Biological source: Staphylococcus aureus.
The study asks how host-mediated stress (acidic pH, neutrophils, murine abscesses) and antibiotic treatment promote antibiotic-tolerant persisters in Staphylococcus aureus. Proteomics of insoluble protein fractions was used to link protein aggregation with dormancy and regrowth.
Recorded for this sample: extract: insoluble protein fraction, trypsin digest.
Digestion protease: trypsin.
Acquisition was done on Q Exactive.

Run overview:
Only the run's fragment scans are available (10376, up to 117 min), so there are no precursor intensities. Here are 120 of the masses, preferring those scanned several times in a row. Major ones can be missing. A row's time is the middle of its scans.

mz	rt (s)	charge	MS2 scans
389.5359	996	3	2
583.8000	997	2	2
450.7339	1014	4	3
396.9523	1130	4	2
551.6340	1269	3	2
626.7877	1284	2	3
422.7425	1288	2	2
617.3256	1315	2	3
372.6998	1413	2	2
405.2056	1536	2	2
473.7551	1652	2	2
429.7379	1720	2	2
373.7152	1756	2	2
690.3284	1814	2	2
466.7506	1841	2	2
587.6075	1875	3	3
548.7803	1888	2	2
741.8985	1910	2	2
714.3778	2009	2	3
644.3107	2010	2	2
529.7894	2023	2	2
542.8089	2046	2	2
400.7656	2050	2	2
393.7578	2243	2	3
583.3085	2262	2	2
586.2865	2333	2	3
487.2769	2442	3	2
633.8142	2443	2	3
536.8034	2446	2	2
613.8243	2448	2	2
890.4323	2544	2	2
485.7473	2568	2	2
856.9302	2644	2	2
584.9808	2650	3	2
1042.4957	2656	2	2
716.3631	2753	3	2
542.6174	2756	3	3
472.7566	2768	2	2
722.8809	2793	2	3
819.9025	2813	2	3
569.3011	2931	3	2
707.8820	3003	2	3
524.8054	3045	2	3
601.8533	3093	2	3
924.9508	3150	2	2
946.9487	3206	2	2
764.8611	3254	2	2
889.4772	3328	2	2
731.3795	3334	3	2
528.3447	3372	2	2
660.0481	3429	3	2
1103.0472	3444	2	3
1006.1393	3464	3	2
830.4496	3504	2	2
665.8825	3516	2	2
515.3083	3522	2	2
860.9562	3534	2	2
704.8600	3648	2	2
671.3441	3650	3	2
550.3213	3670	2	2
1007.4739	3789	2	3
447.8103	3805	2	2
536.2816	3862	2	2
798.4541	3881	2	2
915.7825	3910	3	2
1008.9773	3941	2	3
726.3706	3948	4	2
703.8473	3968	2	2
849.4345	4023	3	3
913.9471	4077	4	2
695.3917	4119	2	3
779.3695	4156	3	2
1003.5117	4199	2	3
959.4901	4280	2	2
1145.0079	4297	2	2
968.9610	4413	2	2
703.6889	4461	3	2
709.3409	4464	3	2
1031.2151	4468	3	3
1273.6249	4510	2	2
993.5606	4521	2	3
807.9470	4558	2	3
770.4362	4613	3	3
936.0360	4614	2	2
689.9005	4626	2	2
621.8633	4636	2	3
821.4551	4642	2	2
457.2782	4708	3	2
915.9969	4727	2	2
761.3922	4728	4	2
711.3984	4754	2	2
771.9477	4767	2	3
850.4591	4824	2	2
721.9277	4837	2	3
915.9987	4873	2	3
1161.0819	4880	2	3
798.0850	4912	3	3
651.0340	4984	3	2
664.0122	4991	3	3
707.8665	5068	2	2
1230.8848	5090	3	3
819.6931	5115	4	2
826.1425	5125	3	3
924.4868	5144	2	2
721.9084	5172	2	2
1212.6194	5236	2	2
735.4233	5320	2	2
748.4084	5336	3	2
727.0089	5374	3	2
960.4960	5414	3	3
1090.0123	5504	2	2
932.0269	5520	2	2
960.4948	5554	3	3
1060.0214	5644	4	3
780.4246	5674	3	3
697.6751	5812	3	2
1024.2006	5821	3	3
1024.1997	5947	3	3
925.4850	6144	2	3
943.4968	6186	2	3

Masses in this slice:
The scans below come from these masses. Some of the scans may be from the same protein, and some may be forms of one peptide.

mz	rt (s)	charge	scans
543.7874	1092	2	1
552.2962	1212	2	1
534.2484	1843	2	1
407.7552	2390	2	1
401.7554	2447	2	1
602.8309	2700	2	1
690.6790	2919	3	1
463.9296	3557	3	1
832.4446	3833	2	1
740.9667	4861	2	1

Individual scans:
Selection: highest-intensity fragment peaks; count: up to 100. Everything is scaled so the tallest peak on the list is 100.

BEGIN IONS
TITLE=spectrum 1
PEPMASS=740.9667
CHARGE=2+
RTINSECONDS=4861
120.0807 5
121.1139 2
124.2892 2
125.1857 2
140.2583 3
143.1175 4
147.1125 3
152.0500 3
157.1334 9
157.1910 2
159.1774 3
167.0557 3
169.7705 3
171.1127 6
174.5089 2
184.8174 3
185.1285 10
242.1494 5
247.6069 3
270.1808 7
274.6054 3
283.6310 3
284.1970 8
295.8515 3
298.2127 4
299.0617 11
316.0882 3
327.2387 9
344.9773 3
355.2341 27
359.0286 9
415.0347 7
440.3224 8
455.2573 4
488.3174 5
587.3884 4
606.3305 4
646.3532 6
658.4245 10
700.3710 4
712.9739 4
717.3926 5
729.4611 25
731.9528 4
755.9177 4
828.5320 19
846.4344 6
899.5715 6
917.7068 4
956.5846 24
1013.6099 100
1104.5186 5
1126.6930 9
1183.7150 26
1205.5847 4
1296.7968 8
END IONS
Candidate: AILGIGGAVAAVLVTR - 99%
From: YtxH domain-containing protein (BN1321_260386, A0A0U1MN59)
Peak labels: internal-LG-CO = 143.12 | a2 = 157.13 | internal-LG = 171.11 | b2 = 185.13 | internal-AVA = 242.15 | internal-ILG = 284.20 | b3 = 298.21 | a4 = 327.24 | b4 = 355.23 | y4 = 488.32 | y5 = 587.39 | y6 = 658.42 | y7 = 729.46 | prec-H2O++ = 731.95 | y8 = 828.53 | y9 = 899.57 | y10 = 956.58 | y11 = 1013.61 | y12 = 1126.69 | y13 = 1183.72 | y14 = 1296.80

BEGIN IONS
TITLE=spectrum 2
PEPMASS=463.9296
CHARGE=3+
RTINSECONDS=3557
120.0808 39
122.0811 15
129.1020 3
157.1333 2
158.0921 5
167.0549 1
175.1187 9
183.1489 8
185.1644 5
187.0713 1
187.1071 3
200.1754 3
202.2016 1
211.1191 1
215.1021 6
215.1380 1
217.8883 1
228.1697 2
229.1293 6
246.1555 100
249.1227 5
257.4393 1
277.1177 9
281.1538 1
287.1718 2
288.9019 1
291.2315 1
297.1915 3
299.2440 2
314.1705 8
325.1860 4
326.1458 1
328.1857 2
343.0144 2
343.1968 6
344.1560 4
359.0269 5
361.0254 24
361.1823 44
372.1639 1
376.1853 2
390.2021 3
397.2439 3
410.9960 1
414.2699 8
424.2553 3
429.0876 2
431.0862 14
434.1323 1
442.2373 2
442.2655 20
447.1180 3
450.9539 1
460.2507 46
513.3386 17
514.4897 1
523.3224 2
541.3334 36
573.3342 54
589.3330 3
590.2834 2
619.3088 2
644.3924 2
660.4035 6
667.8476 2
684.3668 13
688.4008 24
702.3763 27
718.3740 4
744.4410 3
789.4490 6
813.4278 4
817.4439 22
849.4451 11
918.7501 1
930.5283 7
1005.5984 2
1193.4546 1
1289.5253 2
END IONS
Candidate: KVDVVFELVDAR - 99%
From: Ribosome biogenesis GTPase A (QU38_12560, A0AA40JKZ4)
Peak labels: F immonium = 120.08 | y1-NH3 = 158.09 | y1 = 175.12 | internal-DA = 187.07 | internal-VD-CO = 187.11 | a2 = 200.18 | internal-VD = 215.10 | b2 = 228.17 | y2-NH3 = 229.13 | y2 = 246.16 | internal-FE-CO = 249.12 | internal-FE = 277.12 | y5++ = 287.17 | internal-VDV = 314.17 | b3-H2O = 325.19 | internal-LVD = 328.19 | b3 = 343.20 | y3-NH3 = 344.16 | y3 = 361.18 | internal-VFE = 376.19 | internal-FEL = 390.20 | a4 = 414.27 | b4-H2O = 424.26 | y4-H2O = 442.24 | b4 = 442.27 | y4 = 460.25 | a5 = 513.34 | b5-H2O = 523.32 | b5 = 541.33 | y5 = 573.33 | a6 = 660.40 | y6-H2O = 684.37 | b6 = 688.40 | y6 = 702.38 | a7 = 789.45 | b7 = 817.44 | y7 = 849.45 | b8 = 930.53

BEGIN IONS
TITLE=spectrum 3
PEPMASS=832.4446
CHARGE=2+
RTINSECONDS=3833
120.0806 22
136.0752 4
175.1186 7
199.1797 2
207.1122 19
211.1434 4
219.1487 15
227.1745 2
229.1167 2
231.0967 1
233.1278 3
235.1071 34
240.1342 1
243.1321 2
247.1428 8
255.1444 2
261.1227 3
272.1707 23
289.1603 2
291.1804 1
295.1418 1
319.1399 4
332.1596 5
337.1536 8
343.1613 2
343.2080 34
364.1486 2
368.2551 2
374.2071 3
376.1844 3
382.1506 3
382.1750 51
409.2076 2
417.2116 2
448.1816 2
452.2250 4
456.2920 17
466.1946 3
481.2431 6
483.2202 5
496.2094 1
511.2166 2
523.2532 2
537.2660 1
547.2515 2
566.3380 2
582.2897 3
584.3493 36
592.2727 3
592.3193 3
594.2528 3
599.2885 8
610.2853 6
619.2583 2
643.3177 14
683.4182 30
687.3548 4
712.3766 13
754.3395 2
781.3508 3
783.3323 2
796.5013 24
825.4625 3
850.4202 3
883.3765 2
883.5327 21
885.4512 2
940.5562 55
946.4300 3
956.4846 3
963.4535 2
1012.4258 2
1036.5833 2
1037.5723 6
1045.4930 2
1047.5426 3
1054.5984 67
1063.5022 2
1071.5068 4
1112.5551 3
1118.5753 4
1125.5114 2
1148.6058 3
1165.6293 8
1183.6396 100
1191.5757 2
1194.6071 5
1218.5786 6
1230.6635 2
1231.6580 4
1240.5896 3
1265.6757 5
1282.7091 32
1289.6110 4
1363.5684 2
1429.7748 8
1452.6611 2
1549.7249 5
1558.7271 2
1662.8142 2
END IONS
Candidate: SFFVENGSLVQIAPR - 99%
From: Putative zinc metalloprotease SAV1262 (SAV1262, P63332)
Peak labels: F immonium = 120.08 | y1 = 175.12 | a2 = 207.11 | internal-FV-CO = 219.15 | internal-VE = 229.12 | b2 = 235.11 | internal-FV = 247.14 | y2-NH3 = 255.14 | y2 = 272.17 | internal-FF = 295.14 | internal-VEN = 343.16 | y3 = 343.21 | internal-FVE = 376.18 | b3 = 382.18 | y4 = 456.29 | b4 = 481.24 | internal-FFVE = 523.25 | a5 = 582.29 | y5 = 584.35 | b5-H2O = 592.27 | y11++ = 592.32 | b5 = 610.29 | y6 = 683.42 | b7 = 781.35 | y7 = 796.50 | y8 = 883.53 | y9 = 940.56 | b9-H2O = 963.45 | y10-H2O = 1036.58 | y10-NH3 = 1037.57 | y10 = 1054.60 | b10-NH3 = 1063.50 | y11-H2O = 1165.63 | y11 = 1183.64 | b11-NH3 = 1191.58 | y12-NH3 = 1265.68 | y12 = 1282.71 | y13 = 1429.77
Apparently also in the isolation window: LPYAFDALEPHFDK (2+, m/z 831.91): b2 = 211.14 | b3 = 374.21 | y3 = 409.21 | y5 = 643.32 | y8 = 956.48 | y9 = 1071.51 | y10 = 1218.58 | y11 = 1289.61 | y13 = 1549.72

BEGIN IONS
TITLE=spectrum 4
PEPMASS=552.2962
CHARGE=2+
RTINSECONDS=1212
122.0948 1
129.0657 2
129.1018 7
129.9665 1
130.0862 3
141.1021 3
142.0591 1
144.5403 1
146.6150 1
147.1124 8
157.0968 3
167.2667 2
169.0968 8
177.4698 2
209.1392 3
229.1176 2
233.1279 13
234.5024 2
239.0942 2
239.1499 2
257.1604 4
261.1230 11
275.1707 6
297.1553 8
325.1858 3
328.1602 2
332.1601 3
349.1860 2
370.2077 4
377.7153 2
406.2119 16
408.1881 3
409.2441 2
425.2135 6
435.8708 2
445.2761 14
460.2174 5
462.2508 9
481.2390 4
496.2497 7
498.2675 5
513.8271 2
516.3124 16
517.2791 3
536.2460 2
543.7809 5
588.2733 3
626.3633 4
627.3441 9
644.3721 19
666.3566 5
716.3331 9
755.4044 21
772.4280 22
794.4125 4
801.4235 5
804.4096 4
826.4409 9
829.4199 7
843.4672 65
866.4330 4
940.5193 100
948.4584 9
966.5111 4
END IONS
Candidate: YPAQQAGLQK - 50%; or YPAQQAGIQK - 50%
Mass alone cannot separate the I and L versions.
From: Putative zinc metalloprotease SAV1262 (SAV1262, P63332)
Peak labels for the first candidate: internal-AG = 129.07 | y1-H2O = 129.10 | y1-NH3 = 130.09 | internal-PA-CO = 141.10 | y1 = 147.11 | internal-PA = 169.10 | a2 = 233.13 | y2-H2O = 257.16 | b2 = 261.12 | y2 = 275.17 | internal-PAQ = 297.16 | internal-AQQ = 328.16 | b3 = 332.16 | internal-QAGL = 370.21 | internal-PAQQ = 425.21 | y4 = 445.28 | b4 = 460.22 | y9-NH3++ = 462.25 | internal-PAQQA = 496.25 | y5 = 516.31 | prec-NH3++ = 543.78 | b5 = 588.27 | y6-NH3 = 627.34 | y6 = 644.37 | b7 = 716.33 | y7-NH3 = 755.40 | y7 = 772.43 | a8 = 801.42 | y8-NH3 = 826.44 | b8 = 829.42 | y8 = 843.47 | y9 = 940.52

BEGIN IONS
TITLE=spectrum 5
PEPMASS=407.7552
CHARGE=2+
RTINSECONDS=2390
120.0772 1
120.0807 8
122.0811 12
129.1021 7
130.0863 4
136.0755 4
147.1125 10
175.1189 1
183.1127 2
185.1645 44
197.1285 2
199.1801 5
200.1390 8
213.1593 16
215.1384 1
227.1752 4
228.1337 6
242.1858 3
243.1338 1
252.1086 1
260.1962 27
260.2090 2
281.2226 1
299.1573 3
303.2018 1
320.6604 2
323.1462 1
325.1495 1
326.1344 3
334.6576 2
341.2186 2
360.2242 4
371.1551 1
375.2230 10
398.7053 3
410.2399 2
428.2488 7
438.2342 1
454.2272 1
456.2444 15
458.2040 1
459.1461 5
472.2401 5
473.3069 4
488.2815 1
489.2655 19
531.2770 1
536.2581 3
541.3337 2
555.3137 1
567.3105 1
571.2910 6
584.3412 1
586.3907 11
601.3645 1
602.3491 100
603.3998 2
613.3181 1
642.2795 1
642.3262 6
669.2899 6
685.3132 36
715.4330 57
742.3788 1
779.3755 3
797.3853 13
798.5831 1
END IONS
Candidate: VLLNDLK - 50%; or VLINDLK - 50%
Mass alone cannot separate the I and L versions.
From: HAD family hydrolase (G0004_04045, A0A6B3IIS3)
Peak labels for the first candidate: y1-H2O = 129.10 | y1-NH3 = 130.09 | y1 = 147.11 | a2 = 185.16 | internal-LL-CO = 199.18 | internal-LN-CO = 200.14 | b2 = 213.16 | internal-LL = 227.18 | internal-LN = 228.13 | y2-H2O = 242.19 | y2 = 260.20 | internal-LLN = 341.22 | y3 = 375.22 | internal-LLND = 456.24 | y4-NH3 = 472.24 | y4 = 489.27 | b5 = 555.31 | y5-H2O = 584.34 | y5 = 602.35 | y6 = 715.43

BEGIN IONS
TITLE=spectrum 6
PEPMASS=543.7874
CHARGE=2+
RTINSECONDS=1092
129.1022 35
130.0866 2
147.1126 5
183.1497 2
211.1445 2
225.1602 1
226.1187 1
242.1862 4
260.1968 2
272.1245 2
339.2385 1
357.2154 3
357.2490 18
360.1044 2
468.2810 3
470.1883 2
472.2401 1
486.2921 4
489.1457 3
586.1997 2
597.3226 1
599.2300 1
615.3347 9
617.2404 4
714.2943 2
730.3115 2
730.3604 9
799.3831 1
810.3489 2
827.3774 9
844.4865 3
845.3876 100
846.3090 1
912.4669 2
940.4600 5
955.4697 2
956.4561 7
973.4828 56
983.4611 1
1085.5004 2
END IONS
Candidate: IKDDEEPIK - 99%
From: Lipoprotein (E1948_05250, A0AAE8TK88)
Peak labels: y1-H2O = 129.10 | y1-NH3 = 130.09 | y1 = 147.11 | internal-PI-CO = 183.15 | internal-PI = 211.14 | b2-NH3 = 225.16 | b2 = 242.19 | y2 = 260.20 | y3-H2O = 339.24 | b3 = 357.22 | y3 = 357.25 | internal-DDE = 360.10 | y4-H2O = 468.28 | b4 = 472.24 | y4 = 486.29 | internal-DDEE = 489.15 | y5-H2O = 597.32 | y5 = 615.33 | y6 = 730.36 | a7 = 799.38 | b7-NH3 = 810.35 | b7 = 827.38 | y7 = 845.39 | a8 = 912.47 | b8 = 940.46 | y8-H2O = 955.47 | y8-NH3 = 956.46 | y8 = 973.48

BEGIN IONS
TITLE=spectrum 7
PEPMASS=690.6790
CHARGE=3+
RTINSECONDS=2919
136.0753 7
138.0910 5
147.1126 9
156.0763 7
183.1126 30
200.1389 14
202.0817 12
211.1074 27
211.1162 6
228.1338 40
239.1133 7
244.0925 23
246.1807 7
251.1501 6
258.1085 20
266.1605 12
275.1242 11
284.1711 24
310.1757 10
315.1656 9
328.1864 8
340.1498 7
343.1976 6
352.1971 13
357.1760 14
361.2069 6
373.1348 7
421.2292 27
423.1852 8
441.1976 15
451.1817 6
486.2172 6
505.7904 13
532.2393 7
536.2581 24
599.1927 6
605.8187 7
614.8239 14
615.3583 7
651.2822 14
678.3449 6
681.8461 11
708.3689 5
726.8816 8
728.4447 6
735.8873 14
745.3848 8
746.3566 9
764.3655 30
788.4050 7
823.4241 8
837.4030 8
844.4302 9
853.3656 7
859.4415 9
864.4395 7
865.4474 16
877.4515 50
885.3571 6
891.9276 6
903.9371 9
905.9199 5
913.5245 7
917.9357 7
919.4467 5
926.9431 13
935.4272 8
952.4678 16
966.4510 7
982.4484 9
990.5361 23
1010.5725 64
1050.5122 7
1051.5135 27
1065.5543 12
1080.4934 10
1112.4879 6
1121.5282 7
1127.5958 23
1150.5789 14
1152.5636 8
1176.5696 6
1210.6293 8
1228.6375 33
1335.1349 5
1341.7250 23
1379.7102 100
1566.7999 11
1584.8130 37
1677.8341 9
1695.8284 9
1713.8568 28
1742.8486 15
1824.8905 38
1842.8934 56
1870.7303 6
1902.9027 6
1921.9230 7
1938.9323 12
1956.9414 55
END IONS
Candidate: LNEENEITHIILDDHHK - 99%
From: Putative zinc metalloprotease SAV1262 (SAV1262, P63332)
Peak labels: y1 = 147.11 | a2 = 200.14 | b2-NH3 = 211.11 | y3++ = 211.12 | b2 = 228.13 | internal-TH = 239.11 | internal-NE = 244.09 | internal-HI = 251.15 | y2-H2O = 266.16 | internal-HH = 275.12 | y2 = 284.17 | b3-NH3 = 340.15 | internal-ITH = 352.20 | b3 = 357.18 | internal-NEE = 373.13 | y3 = 421.23 | b4 = 486.22 | b9-NH3++ = 532.24 | y4 = 536.26 | y10-H2O++ = 605.82 | y10++ = 614.82 | y5 = 651.28 | y12-H2O++ = 726.88 | y12++ = 735.89 | y6-H2O = 746.36 | y6 = 764.37 | y7-H2O = 859.44 | y7 = 877.45 | y8 = 990.54 | b9 = 1080.49 | y9 = 1127.60 | y10-H2O = 1210.63 | y10 = 1228.64 | y11 = 1341.73 | y13-H2O = 1566.80 | y13 = 1584.81 | y14-H2O = 1695.83 | y14 = 1713.86 | y15-H2O = 1824.89 | y15 = 1842.89 | y16-H2O = 1938.93 | y16 = 1956.94

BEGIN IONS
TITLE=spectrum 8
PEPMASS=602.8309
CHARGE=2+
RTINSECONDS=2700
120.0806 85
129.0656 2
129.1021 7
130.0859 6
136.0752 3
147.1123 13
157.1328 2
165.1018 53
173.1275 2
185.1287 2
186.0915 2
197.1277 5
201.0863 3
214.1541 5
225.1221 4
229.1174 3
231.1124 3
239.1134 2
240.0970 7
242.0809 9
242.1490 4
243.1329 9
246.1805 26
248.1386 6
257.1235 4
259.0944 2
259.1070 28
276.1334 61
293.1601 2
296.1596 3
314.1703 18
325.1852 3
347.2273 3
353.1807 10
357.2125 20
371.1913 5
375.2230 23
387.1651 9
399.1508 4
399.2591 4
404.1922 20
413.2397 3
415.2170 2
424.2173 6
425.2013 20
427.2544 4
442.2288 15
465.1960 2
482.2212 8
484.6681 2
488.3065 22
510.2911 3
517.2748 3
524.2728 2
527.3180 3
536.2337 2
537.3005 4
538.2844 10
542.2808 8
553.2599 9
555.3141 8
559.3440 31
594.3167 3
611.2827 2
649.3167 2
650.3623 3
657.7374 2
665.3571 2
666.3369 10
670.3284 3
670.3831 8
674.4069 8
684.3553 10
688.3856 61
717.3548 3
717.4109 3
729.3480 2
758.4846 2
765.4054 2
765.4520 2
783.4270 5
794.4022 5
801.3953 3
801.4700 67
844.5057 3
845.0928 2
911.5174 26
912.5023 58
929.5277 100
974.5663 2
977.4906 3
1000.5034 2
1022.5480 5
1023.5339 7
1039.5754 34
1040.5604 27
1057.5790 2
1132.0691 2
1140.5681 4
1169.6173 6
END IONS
Candidate: FQQIEAIEVK - 99%
From: Putative zinc metalloprotease SAV1262 (SAV1262, P63332)
Peak labels: F immonium = 120.08 | y1-H2O = 129.10 | y1-NH3 = 130.09 | y1 = 147.11 | internal-AI-CO = 157.13 | internal-AI = 185.13 | internal-EA = 201.09 | internal-QI-CO = 214.15 | internal-IE-H2O = 225.12 | internal-EV = 229.12 | internal-QI = 242.15 | internal-IE = 243.13 | y2 = 246.18 | a2 = 248.14 | internal-QQ = 257.12 | b2-NH3 = 259.11 | b2 = 276.13 | internal-IEA-H2O = 296.16 | internal-IEA = 314.17 | internal-QIE-H2O = 353.18 | y3-H2O = 357.21 | internal-QIE = 371.19 | y3 = 375.22 | b3-NH3 = 387.17 | b3 = 404.19 | internal-AIEV = 413.24 | internal-IEAI = 427.25 | internal-QIEA = 442.23 | y4 = 488.31 | b4 = 517.27 | y5 = 559.34 | prec-NH3++ = 594.32 | y6 = 688.39 | b6 = 717.35 | y7 = 801.47 | y8-H2O = 911.52 | y8-NH3 = 912.50 | y8 = 929.53 | y9-H2O = 1039.58 | y9 = 1057.58

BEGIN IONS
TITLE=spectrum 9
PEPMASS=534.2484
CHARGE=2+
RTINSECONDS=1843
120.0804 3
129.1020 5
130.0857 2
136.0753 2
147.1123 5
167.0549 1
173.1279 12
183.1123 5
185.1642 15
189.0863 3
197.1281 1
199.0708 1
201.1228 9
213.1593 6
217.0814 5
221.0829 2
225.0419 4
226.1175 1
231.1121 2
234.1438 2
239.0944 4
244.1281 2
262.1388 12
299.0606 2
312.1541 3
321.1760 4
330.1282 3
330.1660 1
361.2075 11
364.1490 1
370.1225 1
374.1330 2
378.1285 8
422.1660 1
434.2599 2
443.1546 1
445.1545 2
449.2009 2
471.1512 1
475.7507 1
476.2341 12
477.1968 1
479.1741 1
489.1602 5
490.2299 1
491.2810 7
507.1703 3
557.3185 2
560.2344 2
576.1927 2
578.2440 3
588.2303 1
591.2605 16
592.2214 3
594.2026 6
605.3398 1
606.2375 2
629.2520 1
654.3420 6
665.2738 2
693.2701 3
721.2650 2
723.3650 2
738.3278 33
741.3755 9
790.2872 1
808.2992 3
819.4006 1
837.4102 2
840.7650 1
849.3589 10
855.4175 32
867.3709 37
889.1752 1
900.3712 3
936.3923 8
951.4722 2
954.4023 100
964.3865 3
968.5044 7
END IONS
Candidate: ISEFDDVDK - 99%
From: Putative zinc metalloprotease SAV1262 (SAV1262, P63332)
Peak labels: F immonium = 120.08 | y1-H2O = 129.10 | y1-NH3 = 130.09 | y1 = 147.11 | a2 = 173.13 | b2-H2O = 183.11 | internal-SE-CO = 189.09 | internal-SE-H2O = 199.07 | b2 = 201.12 | internal-SE = 217.08 | y2-H2O = 244.13 | y2 = 262.14 | b3-H2O = 312.15 | internal-DDV = 330.13 | b3 = 330.17 | y3 = 361.21 | internal-SEF = 364.15 | internal-FDD = 378.13 | internal-DDVD = 445.15 | y4 = 476.23 | internal-FDDV = 477.20 | internal-SEFD = 479.17 | internal-EFDD = 507.17 | y5 = 591.26 | y6 = 738.33 | y7-H2O = 849.36 | y7 = 867.37 | y8-H2O = 936.39 | y8 = 954.40
Apparently also in the isolation window: VLNSYGLSSK (2+, m/z 534.29): b2 = 213.16 | y2 = 234.14 | y3 = 321.18 | y4 = 434.26 | y5 = 491.28 | y6 = 654.34 | y7 = 741.38 | y8 = 855.42 | y9 = 968.50

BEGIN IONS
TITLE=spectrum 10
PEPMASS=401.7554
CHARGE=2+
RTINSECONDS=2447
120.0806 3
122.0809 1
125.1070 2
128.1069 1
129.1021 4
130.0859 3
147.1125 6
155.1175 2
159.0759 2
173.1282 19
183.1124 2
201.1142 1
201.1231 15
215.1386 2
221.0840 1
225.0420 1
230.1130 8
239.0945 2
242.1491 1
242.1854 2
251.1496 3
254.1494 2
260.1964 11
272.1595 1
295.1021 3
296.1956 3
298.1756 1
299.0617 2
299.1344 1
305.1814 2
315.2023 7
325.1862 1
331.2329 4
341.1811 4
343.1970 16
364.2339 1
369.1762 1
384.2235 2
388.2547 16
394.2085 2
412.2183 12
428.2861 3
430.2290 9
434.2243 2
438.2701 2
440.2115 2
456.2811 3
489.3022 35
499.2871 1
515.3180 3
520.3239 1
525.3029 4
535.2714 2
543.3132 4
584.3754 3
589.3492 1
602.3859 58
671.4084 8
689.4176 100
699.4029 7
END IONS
Candidate: LSLTGAIK - 99%
From: Ribosome biogenesis GTPase A (QU38_12560, A0AA40JKZ4)
Peak labels: y1-H2O = 129.10 | y1-NH3 = 130.09 | y1 = 147.11 | internal-TG = 159.08 | a2 = 173.13 | b2-H2O = 183.11 | b2 = 201.12 | internal-LT = 215.14 | internal-TGA = 230.11 | internal-GAI = 242.15 | y2-H2O = 242.19 | internal-LTG-H2O = 254.15 | y2 = 260.20 | internal-LTG = 272.16 | b3-H2O = 296.20 | y3 = 331.23 | internal-LTGA = 343.20 | y4 = 388.25 | y5 = 489.30 | a6 = 515.32 | b6-H2O = 525.30 | b6 = 543.31 | y6-H2O = 584.38 | y6 = 602.39 | y7-H2O = 671.41 | y7 = 689.42

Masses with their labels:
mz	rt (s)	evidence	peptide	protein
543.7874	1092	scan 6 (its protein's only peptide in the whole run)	IKDDEEPIK	Lipoprotein (A0AAE8TK88) (rests on one peptide)
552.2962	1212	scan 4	YPAQQAGLQK (I or L uncertain)	SAV1262
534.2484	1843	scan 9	ISEFDDVDK	SAV1262
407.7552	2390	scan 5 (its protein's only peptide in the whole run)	VLLNDLK (I or L uncertain)	HAD family hydrolase (A0A6B3IIS3) (rests on one peptide)
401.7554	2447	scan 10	LSLTGAIK	Ribosome biogenesis GTPase A (A0AA40JKZ4)
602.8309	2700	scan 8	FQQIEAIEVK	SAV1262
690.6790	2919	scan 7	LNEENEITHIILDDHHK	SAV1262
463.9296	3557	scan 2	KVDVVFELVDAR	Ribosome biogenesis GTPase A (A0AA40JKZ4)
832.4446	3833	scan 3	SFFVENGSLVQIAPR	SAV1262
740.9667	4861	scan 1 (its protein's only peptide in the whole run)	AILGIGGAVAAVLVTR	YtxH domain-containing protein (A0A0U1MN59) (rests on one peptide)

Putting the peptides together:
- Scans 2 and 10: 2 peptides of Ribosome biogenesis GTPase A (QU38_12560, A0AA40JKZ4). These scans cover residues 23-34 and 189-196 of its 294 residues.
- Scans 3, 4, 7, 8 and 9: 5 peptides of Putative zinc metalloprotease SAV1262 (SAV1262, P63332). These scans cover residues 90-116, 145-159, 211-220 and 232-240 of its 428 residues.